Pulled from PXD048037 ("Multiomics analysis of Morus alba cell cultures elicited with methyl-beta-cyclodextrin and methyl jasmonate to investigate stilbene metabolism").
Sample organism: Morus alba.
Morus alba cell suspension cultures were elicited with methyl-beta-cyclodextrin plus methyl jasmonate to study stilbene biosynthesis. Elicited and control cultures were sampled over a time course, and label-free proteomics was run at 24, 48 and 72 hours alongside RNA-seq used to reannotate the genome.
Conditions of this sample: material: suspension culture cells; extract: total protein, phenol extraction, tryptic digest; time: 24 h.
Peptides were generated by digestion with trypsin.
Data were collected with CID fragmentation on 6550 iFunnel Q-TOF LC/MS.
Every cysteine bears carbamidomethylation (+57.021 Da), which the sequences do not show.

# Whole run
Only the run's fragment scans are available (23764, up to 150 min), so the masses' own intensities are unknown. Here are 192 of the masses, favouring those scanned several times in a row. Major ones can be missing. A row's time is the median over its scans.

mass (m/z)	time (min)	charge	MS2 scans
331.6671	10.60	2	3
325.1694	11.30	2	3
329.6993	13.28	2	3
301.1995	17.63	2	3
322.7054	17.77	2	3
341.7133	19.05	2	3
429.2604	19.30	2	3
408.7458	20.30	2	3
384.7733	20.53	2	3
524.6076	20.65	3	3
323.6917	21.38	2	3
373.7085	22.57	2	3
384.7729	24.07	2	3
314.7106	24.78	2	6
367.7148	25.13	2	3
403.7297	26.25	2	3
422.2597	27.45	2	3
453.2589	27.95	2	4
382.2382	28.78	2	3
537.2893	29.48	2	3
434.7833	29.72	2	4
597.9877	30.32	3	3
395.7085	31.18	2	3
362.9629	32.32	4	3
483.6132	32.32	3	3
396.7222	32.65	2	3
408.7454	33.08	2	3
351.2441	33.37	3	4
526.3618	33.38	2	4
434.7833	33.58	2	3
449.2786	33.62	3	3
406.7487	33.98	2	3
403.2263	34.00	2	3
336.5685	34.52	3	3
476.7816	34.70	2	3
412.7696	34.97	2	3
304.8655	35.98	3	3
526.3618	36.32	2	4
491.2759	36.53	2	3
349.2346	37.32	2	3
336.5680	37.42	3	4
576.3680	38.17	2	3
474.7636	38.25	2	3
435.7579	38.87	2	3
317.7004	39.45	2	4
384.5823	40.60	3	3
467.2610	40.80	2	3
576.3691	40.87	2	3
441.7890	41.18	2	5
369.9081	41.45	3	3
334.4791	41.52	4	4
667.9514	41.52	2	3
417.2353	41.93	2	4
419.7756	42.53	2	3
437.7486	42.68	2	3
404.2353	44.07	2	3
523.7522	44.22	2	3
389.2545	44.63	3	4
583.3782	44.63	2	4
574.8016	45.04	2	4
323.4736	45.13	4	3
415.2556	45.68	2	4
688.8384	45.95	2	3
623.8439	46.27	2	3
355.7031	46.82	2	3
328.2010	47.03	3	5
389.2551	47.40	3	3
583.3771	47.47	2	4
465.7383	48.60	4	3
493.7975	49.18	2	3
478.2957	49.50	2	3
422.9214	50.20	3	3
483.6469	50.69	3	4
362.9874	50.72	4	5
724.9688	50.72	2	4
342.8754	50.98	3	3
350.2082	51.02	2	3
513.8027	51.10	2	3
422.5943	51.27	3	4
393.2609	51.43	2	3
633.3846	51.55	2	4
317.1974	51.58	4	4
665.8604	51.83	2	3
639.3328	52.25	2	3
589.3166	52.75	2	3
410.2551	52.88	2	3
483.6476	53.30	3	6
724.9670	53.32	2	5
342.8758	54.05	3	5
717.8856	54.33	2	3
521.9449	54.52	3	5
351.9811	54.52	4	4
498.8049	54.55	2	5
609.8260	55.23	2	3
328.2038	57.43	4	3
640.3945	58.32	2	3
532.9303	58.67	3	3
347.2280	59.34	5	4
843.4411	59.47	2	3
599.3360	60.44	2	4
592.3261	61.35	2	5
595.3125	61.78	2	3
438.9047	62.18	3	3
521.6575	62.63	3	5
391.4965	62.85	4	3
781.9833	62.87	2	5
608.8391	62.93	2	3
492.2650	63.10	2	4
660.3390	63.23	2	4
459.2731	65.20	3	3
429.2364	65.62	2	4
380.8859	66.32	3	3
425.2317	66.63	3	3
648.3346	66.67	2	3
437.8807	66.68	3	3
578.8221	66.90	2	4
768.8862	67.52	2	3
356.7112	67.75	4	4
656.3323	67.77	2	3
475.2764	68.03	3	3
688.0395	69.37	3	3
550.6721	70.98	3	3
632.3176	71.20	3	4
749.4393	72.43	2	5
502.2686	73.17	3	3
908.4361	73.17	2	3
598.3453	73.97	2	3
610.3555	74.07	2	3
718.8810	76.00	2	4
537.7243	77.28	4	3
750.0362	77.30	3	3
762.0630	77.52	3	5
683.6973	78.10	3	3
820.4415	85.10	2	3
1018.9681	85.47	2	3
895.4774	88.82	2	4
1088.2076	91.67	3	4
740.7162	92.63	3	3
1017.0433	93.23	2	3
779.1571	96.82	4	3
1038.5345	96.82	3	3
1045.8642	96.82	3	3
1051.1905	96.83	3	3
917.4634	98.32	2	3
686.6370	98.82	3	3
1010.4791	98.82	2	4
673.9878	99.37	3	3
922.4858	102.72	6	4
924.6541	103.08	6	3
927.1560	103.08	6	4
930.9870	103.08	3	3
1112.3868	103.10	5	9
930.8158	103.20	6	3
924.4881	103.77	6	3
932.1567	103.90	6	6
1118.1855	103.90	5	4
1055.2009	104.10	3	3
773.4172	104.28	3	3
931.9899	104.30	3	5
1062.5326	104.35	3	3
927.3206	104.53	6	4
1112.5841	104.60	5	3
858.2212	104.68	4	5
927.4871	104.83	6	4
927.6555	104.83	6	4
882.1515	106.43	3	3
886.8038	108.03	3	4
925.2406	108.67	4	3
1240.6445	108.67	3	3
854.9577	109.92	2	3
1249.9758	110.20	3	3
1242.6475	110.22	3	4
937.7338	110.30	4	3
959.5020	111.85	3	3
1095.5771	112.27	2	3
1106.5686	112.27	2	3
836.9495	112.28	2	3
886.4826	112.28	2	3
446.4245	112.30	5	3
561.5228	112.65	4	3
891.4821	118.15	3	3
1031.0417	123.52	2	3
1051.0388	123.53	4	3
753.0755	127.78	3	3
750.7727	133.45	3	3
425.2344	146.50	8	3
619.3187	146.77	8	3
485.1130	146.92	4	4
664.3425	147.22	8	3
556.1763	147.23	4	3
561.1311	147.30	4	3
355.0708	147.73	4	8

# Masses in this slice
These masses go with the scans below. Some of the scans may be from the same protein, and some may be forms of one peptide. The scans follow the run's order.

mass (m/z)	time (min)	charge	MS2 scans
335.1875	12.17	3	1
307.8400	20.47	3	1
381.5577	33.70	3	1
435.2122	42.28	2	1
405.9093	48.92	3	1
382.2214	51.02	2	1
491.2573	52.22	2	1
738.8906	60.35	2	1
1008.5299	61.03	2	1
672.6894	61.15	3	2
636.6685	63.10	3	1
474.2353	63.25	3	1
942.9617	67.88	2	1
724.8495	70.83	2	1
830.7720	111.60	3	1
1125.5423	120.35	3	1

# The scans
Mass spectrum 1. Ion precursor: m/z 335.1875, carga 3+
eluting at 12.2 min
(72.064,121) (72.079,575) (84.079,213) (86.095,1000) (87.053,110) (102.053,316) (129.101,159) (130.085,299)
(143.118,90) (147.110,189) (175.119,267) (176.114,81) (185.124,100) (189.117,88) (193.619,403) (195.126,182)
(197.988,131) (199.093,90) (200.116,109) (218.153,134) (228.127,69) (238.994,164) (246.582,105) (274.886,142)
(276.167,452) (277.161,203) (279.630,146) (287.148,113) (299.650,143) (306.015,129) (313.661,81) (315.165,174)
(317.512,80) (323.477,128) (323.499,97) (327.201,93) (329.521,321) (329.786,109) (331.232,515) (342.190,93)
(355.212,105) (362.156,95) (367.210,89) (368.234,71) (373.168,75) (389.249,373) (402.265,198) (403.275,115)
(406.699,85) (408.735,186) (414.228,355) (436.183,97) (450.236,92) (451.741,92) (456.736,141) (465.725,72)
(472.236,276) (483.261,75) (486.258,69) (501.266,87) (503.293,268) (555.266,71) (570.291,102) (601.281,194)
Fragment ions:
ion	m/z
y1 +R	175.12
y2 +T	276.17
y3 +L	389.25
y3++	195.13
y4 +N	503.29
b3 +DKA	315.17
b4 +V	414.23
b5 +S	501.27
y4-NH3	486.26
y5-NH3++	287.15
b5-H2O	483.26
b6-NH3++	299.65
imm. V	72.08
imm. L/I	86.10
Rank 1: DKAVSNLTR
Certainty: 0.90
Competing matches: nothing close
From: Dihydrolipoyl dehydrogenase (L484_026150, W9R882, Morus notabilis)

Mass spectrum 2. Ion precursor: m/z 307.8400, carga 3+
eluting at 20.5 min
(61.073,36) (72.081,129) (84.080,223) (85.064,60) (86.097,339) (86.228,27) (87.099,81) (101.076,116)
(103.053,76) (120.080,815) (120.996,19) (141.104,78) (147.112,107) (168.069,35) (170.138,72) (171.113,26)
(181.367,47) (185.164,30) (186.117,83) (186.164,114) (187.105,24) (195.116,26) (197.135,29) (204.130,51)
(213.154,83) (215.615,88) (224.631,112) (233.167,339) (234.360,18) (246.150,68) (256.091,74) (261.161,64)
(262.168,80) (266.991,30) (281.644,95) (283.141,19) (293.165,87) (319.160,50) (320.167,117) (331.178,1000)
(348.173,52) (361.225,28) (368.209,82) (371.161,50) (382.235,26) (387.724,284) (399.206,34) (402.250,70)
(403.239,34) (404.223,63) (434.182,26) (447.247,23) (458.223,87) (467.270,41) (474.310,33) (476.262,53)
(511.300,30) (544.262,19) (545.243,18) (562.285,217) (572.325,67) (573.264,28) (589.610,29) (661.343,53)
Fragment ions:
ion	m/z
y1 +K	147.11
y3 +DG	319.16
y4 +K	447.25
y5 +D	562.29
y5++	281.64
y6 +V	661.34
y6++	331.18
y7++ +L	387.72
b2 +FL	261.16
y2-NH3	187.11
y4-NH3++	215.62
y5-H2O	544.26
a2	233.17
int VDKD	458.22
imm. V	72.08
imm. K-NH3	84.08
imm. L/I	86.10
imm. F	120.08
imm. L/I M+1	87.10
Rank 1: FLVDKDGK
Certainty: 0.99
Competing matches: nothing close
From: Glutathione peroxidase (L484_024291, W9QS90, Morus notabilis)

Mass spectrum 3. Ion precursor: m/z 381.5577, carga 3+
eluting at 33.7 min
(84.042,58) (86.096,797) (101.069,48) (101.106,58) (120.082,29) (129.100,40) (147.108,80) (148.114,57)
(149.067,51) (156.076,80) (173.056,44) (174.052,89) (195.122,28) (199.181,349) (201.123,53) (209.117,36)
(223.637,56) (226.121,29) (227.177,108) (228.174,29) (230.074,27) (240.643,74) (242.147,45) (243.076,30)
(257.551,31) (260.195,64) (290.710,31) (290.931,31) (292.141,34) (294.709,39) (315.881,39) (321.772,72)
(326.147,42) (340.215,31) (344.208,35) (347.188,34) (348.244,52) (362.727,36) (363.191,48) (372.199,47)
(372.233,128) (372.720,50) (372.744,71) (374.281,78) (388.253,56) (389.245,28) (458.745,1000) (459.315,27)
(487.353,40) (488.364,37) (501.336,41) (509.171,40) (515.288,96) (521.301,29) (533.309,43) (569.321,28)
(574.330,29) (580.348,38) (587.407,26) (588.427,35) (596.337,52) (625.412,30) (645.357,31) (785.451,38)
Fragment ions:
ion	m/z
y5	574.33
y6++ +L	344.21
y9++ +GGD	458.75
y10++ +I	515.29
b2 +LI	227.18
b6	569.32
a2	199.18
int GD	173.06
imm. L/I	86.10
imm. K	101.11
Rank 1: LIGGDLDGVRK
Certainty: 0.85
Competing matches: nothing close
From: Proton pump-interactor 1 (L484_011324, W9QMM9, Morus notabilis)

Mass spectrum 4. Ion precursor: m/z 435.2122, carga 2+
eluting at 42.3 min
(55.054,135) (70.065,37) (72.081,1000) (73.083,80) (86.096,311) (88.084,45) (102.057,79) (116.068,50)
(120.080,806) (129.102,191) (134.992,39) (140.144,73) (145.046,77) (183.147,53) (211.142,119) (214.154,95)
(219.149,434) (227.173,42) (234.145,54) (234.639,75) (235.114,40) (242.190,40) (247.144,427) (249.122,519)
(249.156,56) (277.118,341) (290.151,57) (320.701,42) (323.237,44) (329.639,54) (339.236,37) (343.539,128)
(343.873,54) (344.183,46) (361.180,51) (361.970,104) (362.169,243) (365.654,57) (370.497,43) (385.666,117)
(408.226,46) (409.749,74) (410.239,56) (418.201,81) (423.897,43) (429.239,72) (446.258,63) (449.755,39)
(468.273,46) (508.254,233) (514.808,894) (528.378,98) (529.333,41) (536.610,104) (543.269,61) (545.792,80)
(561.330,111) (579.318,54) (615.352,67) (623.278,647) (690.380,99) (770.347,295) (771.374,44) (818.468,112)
Fragment ions:
ion	m/z
y2 +DR	290.15
y3 +A	361.18
y4 +F	508.25
y5 +D	623.28
y6 +F	770.35
b2 +VF	247.14
b3 +D	362.17
a2	219.15
imm. V	72.08
imm. F	120.08
imm. V M+1	73.08
Rank 1: VFDFADR
Certainty: 0.95
Competing matches: nothing close
From: Endoglucanase (L484_015352, W9RC29, Morus notabilis)

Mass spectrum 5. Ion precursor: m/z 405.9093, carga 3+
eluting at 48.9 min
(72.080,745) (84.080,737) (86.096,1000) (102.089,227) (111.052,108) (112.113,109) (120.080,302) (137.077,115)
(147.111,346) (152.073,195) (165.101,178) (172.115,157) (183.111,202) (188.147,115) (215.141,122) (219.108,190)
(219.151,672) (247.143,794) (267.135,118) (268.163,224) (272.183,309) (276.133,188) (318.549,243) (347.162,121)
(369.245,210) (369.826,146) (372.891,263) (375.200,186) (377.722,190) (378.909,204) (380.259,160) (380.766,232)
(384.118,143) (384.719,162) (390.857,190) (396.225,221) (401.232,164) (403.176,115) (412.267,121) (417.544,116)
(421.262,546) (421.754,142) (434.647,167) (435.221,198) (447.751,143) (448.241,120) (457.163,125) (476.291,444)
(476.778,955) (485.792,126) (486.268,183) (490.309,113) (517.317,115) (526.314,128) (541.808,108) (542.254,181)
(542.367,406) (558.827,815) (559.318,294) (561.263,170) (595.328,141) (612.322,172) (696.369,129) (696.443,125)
Fragment ions:
ion	m/z
y1 +K	147.11
y5	542.37
y8++ +ADL	421.26
y10++ +FQ	558.83
b2 +VF	247.14
b3 +Q	375.20
b5 +AD	561.26
y9-H2O++	476.29
y9-NH3++	476.78
a2	219.15
int LPG	268.16
int FQ	276.13
imm. V	72.08
imm. K-NH3	84.08
imm. L/I	86.10
imm. F	120.08
Rank 1: VFQADLPGLKK
Certainty: 0.90
Competing matches: nothing close
From: SHSP domain-containing protein (L484_006026, W9QE87, Morus notabilis)

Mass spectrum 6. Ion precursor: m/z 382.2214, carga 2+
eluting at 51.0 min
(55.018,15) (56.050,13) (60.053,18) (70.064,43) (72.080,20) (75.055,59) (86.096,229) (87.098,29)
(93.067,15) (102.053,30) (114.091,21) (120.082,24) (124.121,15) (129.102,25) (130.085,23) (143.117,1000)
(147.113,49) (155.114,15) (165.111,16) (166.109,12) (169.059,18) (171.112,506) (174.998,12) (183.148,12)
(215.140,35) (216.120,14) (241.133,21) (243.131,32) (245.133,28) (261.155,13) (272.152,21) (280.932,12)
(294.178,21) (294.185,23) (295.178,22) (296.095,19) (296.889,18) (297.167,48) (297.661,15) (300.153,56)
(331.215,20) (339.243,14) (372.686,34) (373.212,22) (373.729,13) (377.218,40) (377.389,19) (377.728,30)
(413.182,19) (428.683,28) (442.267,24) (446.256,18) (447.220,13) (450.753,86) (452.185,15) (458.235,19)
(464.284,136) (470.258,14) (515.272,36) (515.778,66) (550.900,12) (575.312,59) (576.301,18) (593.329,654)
Fragment ions:
ion	m/z
y1 +K	147.11
y2 +F	294.18
y4 +GL	464.28
y5 +E	593.33
y5++	297.17
b2 +GI	171.11
b3 +E	300.15
b5 +GL	470.26
y1-H2O	129.10
y1-NH3	130.09
y5-H2O	575.31
y5-NH3	576.30
a2	143.12
a5	442.27
prec-H2O++	373.21
int IE	243.13
int EGLF	447.22
imm. L/I	86.10
imm. E	102.05
imm. F	120.08
imm. L/I M+1	87.10
Rank 1: GIEGLFK
Certainty: 0.80
Competing matches: nothing close
From: Dihydrolipoyl dehydrogenase (L484_026150, W9R882, Morus notabilis), if the peptide is right

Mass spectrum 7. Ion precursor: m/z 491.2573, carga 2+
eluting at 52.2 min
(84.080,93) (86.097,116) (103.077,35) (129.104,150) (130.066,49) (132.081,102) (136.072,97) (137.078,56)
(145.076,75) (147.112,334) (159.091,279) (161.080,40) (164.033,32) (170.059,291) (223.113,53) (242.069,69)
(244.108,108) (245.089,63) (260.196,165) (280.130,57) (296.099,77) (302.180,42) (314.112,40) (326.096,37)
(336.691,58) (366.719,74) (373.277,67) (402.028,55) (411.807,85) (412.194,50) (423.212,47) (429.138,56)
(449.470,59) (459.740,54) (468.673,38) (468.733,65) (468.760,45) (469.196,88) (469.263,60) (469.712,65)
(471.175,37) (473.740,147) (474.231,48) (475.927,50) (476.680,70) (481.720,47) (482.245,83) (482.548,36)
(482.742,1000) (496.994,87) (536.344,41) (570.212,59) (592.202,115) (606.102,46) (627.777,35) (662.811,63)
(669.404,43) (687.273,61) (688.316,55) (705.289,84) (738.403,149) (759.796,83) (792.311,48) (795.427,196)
Fragment ions:
ion	m/z
y1 +K	147.11
y2 +L	260.20
y3 +L	373.28
y4 +Y	536.34
y6 +SD	738.40
y7 +G	795.43
b2 +WG	244.11
prec-H2O++	482.25
prec-NH3++	482.74
imm. K-NH3	84.08
imm. L/I	86.10
imm. W	159.09
Rank 1: WGSDYLLK
Certainty: 0.99
Competing matches: nothing close
From: Endoglucanase (L484_015352, W9RC29, Morus notabilis)

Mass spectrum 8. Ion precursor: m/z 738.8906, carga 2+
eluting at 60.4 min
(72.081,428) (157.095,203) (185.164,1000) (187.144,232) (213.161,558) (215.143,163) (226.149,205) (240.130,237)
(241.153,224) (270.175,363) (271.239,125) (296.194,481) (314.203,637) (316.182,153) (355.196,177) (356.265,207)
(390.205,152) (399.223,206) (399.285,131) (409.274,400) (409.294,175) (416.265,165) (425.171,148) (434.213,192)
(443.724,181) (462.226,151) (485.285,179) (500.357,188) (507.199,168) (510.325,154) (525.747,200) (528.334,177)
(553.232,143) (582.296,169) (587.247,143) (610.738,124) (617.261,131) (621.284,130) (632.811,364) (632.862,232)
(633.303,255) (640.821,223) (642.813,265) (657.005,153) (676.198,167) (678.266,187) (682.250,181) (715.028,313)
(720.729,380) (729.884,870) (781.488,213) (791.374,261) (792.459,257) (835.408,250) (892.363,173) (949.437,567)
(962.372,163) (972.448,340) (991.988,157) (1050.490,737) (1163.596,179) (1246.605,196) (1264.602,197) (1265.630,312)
Fragment ions:
ion	m/z
y3 +QMR	434.21
y6 +LDE	791.37
y8 +GT	949.44
y9 +T	1050.49
y9++	525.75
y10++ +L	582.30
y11 +T	1264.60
y11++	632.81
b2 +LV	213.16
b3 +T	314.20
b5 +LT	528.33
y11-H2O	1246.61
b3-H2O	296.19
b4-H2O	409.27
b5-H2O	510.33
b8-H2O	781.49
a2	185.16
prec-H2O++	729.88
imm. V	72.08
Rank 1: LVTLTGTLDEQMR
Certainty: 0.99
Competing matches: nothing close
From: RNA-binding protein Nova-1 (L484_007994, W9QT90, Morus notabilis)

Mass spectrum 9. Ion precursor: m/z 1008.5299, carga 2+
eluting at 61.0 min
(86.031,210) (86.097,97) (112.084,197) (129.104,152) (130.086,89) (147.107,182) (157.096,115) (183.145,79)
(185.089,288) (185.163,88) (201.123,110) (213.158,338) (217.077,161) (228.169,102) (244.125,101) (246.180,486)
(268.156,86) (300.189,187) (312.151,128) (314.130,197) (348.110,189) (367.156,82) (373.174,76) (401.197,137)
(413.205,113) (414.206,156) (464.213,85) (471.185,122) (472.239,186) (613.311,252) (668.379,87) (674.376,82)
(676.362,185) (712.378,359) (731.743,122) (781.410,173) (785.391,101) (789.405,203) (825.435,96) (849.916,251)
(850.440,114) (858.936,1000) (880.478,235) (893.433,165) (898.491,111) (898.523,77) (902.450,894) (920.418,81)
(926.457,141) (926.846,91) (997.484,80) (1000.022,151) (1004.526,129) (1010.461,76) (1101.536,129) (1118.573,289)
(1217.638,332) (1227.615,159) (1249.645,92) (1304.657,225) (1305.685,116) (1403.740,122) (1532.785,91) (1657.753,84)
Fragment ions:
ion	m/z
y2 +VK	246.18
y7	674.38
y8 +D	789.41
y11 +DTI	1118.57
y12 +V	1217.64
y13 +S	1304.66
y14 +V	1403.74
y15 +E	1532.79
y17++ +PS	858.94
y18++ +S	902.45
b2 +LV	213.16
b3 +S	300.19
b6 +PSE	613.31
b7 +V	712.38
b9 +SV	898.49
y1-NH3	130.09
y2-H2O	228.17
y11-NH3	1101.54
y17-H2O++	849.92
y17-NH3++	850.44
y18-H2O++	893.43
b8-H2O	781.41
b9-H2O	880.48
a2	185.16
prec-NH3++	1000.02
int SP-CO	157.10
int SP	185.09
int TV	201.12
imm. L/I	86.10
Rank 1: LVSPSEVSVDTIDGGNTVVK
Certainty: 0.99
Competing matches: nothing close
From: Dihydrolipoyl dehydrogenase (L484_026150, W9R882, Morus notabilis)

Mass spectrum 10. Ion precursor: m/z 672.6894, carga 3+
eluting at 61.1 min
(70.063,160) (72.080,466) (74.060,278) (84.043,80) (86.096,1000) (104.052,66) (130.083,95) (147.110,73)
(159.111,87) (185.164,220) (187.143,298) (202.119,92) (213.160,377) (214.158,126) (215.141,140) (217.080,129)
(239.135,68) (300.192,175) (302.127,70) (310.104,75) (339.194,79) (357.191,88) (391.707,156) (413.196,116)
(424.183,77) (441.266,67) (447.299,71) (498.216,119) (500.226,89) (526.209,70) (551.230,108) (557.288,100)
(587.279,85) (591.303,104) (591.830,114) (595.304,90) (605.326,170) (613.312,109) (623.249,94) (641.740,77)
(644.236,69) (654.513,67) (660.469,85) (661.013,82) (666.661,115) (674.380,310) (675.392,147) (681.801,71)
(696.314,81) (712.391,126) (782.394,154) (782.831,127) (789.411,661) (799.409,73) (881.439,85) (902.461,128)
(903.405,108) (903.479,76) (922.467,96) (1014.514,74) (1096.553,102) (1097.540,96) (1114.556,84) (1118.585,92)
The same neutral mass as scan 9, at another charge and at about the same time. Shared peaks include that scan's b2, b3, b6, b7, y7, y8, y11 and y18++.
Fragment ions:
ion	m/z
y1 +K	147.11
y1++	74.06
y7	674.38
y8 +D	789.41
y11 +DTI	1118.59
y18++	902.46
b2 +LV	213.16
b3 +S	300.19
b6 +PSE	613.31
b7 +V	712.39
b8 +S	799.41
b11 +VDT	1114.56
y4-NH3++	215.14
b6-H2O	595.30
b11-H2O	1096.55
a2	185.16
int SE	217.08
imm. P	70.06
imm. V	72.08
imm. E-H2O	84.04
imm. L/I	86.10
Rank 1: LVSPSEVSVDTIDGGNTVVK
Certainty: 0.99
Competing matches: nothing close
From: Dihydrolipoyl dehydrogenase (L484_026150, W9R882, Morus notabilis)

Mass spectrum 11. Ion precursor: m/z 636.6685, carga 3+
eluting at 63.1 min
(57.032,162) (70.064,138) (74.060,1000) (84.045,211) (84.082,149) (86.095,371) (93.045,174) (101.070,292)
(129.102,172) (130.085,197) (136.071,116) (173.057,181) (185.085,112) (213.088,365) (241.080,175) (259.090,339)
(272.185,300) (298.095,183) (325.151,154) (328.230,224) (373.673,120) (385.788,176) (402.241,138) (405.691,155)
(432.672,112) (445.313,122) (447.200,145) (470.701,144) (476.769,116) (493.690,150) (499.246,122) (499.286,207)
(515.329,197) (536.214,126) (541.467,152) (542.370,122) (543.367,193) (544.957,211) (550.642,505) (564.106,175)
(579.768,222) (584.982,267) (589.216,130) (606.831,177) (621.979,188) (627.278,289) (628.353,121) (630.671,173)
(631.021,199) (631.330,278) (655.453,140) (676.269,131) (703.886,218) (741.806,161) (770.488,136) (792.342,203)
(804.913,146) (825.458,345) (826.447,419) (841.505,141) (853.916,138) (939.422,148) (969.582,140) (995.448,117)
Fragment ions:
ion	m/z
y1++ +K	74.06
y4 +GLK	445.31
y5 +P	542.37
y6 +L	655.45
y6++	328.23
y7 +D	770.49
y8 +A	841.51
y9 +Q	969.58
y15++	825.46
y15+++	550.64
b2 +(fo)-ET	259.09
b7	792.34
b8 +F	939.42
b11++ +QAD	627.28
y1-H2O	129.10
y1-NH3	130.09
y9-NH3++	476.77
y13-NH3++	703.89
b2-H2O	241.08
prec-H2O+++	630.67
imm. P	70.06
imm. E-H2O	84.05
imm. K-NH3	84.08
imm. L/I	86.10
imm. Q	101.07
Rank 1: (fo)-ETPEAHVFQADLPGLKK
Certainty: 0.80
Competing matches: ET(fo)PEAHVFQADLPGLKK (0.10)
From: SHSP domain-containing protein (L484_006026, W9QE87, Morus notabilis)

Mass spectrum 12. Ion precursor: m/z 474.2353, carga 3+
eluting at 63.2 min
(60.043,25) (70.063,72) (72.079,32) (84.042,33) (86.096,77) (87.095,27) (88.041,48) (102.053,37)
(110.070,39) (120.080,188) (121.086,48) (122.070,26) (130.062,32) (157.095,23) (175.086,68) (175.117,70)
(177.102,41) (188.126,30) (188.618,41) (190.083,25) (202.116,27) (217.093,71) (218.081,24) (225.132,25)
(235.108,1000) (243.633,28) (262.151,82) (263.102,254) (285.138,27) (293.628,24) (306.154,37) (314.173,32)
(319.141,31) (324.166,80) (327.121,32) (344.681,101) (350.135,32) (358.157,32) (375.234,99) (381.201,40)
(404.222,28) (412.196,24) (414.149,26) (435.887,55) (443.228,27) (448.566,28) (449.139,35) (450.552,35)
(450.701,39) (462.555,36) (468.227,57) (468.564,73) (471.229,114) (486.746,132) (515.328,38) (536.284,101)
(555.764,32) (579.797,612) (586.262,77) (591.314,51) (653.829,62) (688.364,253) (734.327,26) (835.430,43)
Fragment ions:
ion	m/z
y1 +R	175.12
y2 +S	262.15
y3 +L	375.23
y5 +SE	591.31
y6 +P	688.36
y6++	344.68
y7 +F	835.43
y8++ +H	486.75
y9++ +V	536.28
y10++ +S	579.80
b2 +DF	263.10
b3 +S	350.14
b5 +VH	586.26
y4-H2O++	243.63
b6-H2O++	358.16
a1	88.04
a2	235.11
prec-H2O+++	468.23
prec-NH3+++	468.56
int SVH-H2O	306.15
int SVH	324.17
imm. P	70.06
imm. V	72.08
imm. L/I	86.10
imm. H	110.07
imm. F	120.08
Rank 1: DFSVHFPSELSR
Certainty: 0.99
Competing matches: nothing close
From: SHSP domain-containing protein (L484_006026, W9QE87, Morus notabilis)

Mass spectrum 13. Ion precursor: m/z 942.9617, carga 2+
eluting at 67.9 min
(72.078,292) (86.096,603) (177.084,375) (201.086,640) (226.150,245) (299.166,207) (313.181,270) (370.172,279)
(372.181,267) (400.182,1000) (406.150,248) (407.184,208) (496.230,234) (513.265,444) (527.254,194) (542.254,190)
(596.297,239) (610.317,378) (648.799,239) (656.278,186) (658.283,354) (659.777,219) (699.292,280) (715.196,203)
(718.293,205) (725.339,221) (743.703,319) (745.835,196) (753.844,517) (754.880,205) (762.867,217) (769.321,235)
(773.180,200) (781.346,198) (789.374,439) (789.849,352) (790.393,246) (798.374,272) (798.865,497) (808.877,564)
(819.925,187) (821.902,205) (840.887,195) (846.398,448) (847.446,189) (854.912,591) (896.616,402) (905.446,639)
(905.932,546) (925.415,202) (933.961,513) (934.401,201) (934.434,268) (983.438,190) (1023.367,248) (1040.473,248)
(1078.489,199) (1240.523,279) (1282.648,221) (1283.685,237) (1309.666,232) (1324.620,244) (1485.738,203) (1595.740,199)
Fragment ions:
ion	m/z
y2 +TG	177.08
y15	1485.74
b2 +AE	201.09
b4 +AQ	400.18
b5 +I	513.27
b15++	762.87
b16 +A	1595.74
b16++	798.37
b17++ +L	854.91
b18++ +T	905.45
b5-NH3	496.23
b15-H2O++	753.84
b16-H2O++	789.37
b16-NH3++	789.85
b17-NH3++	846.40
prec-H2O++	933.96
prec-NH3++	934.43
imm. V	72.08
imm. L/I	86.10
Rank 1: AEAQIGVDMHSALNSALTG
Certainty: 0.90
Competing matches: nothing close
From: ATP synthase subunit delta', mitochondrial (L484_008025, W9QU14, Morus notabilis)

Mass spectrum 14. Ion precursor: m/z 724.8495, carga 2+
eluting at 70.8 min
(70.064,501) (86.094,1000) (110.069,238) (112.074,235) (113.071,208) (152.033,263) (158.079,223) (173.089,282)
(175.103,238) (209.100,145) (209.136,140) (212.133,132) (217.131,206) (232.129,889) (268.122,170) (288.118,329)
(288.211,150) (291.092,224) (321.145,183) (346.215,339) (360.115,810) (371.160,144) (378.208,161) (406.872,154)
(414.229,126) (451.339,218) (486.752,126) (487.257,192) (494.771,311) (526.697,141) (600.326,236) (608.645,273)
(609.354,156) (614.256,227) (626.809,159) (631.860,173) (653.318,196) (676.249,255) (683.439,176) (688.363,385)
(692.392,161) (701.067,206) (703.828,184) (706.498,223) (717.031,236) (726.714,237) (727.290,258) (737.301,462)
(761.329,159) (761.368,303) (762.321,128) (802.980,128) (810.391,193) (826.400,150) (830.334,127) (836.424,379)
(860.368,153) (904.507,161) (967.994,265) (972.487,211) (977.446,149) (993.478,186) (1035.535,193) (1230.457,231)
Fragment ions: nothing assigned
Rank 1: no peptide assigned

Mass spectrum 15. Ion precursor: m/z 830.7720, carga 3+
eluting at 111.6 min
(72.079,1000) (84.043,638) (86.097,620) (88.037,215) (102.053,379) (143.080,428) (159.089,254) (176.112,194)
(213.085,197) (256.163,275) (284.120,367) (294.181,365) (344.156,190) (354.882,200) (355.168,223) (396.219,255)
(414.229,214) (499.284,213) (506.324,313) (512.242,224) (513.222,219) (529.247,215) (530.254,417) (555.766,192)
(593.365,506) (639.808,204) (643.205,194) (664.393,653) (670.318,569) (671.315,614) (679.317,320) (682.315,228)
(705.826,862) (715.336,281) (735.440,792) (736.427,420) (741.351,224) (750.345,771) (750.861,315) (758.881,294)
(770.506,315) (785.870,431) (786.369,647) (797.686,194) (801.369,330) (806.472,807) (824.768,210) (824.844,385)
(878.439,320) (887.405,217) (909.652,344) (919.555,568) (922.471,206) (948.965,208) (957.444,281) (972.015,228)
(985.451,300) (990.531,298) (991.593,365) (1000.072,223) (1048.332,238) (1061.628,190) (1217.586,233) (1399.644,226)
Fragment ions:
ion	m/z
y2 +FK	294.18
y4 +IV	506.32
y5 +S	593.37
y6 +A	664.39
y7 +A	735.44
y8 +A	806.47
y9 +L	919.56
y11 +AA	1061.63
y21-NH3++	972.02
b5-H2O	513.22
prec-H2O+++	824.77
int AAL	256.16
imm. V	72.08
imm. E-H2O	84.04
imm. L/I	86.10
imm. E	102.05
Rank 1: (fo)-VSTQSPGSDVAAETAAALAAASIVFK
Certainty: 0.20
Competing matches: VS(fo)TQSPGSDVAAETAAALAAASIVFK (0.05); VSTQS(fo)PGSDVAAETAAALAAASIVFK (0.05)
From: Endoglucanase (L484_015352, W9RC29, Morus notabilis), if the peptide is right

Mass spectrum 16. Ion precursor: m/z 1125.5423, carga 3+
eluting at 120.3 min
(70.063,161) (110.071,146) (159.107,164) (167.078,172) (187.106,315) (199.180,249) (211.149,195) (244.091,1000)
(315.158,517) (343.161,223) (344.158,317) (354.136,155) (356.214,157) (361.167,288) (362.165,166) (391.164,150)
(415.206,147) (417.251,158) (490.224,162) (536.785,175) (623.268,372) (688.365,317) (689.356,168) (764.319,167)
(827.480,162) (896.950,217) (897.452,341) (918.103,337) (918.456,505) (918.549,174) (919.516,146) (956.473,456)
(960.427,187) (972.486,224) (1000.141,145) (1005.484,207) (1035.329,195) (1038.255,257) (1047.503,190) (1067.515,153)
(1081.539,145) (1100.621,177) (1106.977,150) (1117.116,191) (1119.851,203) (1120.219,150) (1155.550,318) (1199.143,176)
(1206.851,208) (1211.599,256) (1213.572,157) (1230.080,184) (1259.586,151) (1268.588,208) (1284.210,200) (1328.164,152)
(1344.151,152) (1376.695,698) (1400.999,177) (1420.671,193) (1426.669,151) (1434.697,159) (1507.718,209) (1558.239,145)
Fragment ions:
ion	m/z
y6	688.37
y8 +HF	972.49
y12	1420.67
y15++ +PFK	896.95
y17++ +WD	1047.50
y22++	1328.16
y23++ +P	1376.70
y25++ +FD	1507.72
b4	361.17
b6 +FD	623.27
b10	1067.52
b23++	1344.15
b3-H2O	244.09
b4-H2O	343.16
b5-H2O	490.22
prec-NH3+++	1119.85
imm. P	70.06
imm. H	110.07
y15++ M+1	897.45
Rank 1: SSSVFDPFSLDVWDPFKDFSVHFPSELSR
Certainty: 0.90
Competing matches: nothing close
From: SHSP domain-containing protein (L484_006026, W9QE87, Morus notabilis)

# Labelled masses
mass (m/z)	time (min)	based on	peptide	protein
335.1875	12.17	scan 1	DKAVSNLTR	Dihydrolipoyl dehydrogenase (W9R882)
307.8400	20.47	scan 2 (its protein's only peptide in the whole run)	FLVDKDGK	Glutathione peroxidase (W9QS90) (rests on one peptide)
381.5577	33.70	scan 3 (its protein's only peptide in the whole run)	LIGGDLDGVRK	Proton pump-interactor 1 (W9QMM9) (rests on one peptide)
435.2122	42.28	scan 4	VFDFADR	Endoglucanase (W9RC29)
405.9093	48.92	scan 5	VFQADLPGLKK	SHSP domain-containing protein (W9QE87)
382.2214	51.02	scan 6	GIEGLFK (uncertain)	Dihydrolipoyl dehydrogenase (W9R882), if the peptide is right
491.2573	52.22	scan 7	WGSDYLLK	Endoglucanase (W9RC29)
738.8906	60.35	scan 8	LVTLTGTLDEQMR	RNA-binding protein Nova-1 (W9QT90)
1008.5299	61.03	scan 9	LVSPSEVSVDTIDGGNTVVK	Dihydrolipoyl dehydrogenase (W9R882)
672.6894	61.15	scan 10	LVSPSEVSVDTIDGGNTVVK	Dihydrolipoyl dehydrogenase (W9R882)
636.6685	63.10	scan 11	(fo)-ETPEAHVFQADLPGLKK (site uncertain)	SHSP domain-containing protein (W9QE87)
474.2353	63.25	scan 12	DFSVHFPSELSR	SHSP domain-containing protein (W9QE87)
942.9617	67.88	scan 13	AEAQIGVDMHSALNSALTG	ATP synthase subunit delta', mitochondrial (W9QU14)
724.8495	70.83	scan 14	unknown	-
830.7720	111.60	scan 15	(fo)-VSTQSPGSDVAAETAAALAAASIVFK (only a guess)	Endoglucanase (W9RC29), if the peptide is right
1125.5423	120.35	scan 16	SSSVFDPFSLDVWDPFKDFSVHFPSELSR	SHSP domain-containing protein (W9QE87)

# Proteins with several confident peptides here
- Scans 1, 9 and 10: 2 peptides of Dihydrolipoyl dehydrogenase (L484_026150, W9R882, Morus notabilis). These scans cover residues 123-131 and 151-170 of its 501 residues. Scan 6 may belong here too.
- Scans 4 and 7: 2 peptides of Endoglucanase (L484_015352, W9RC29, Morus notabilis). These scans cover residues 124-131 and 211-217 of its 495 residues. Scan 15 may belong here too.
- Scans 5, 11, 12 and 16: 4 peptides of SHSP domain-containing protein (L484_006026, W9QE87, Morus notabilis). These scans cover residues 13-41 and 55-71 of its 156 residues.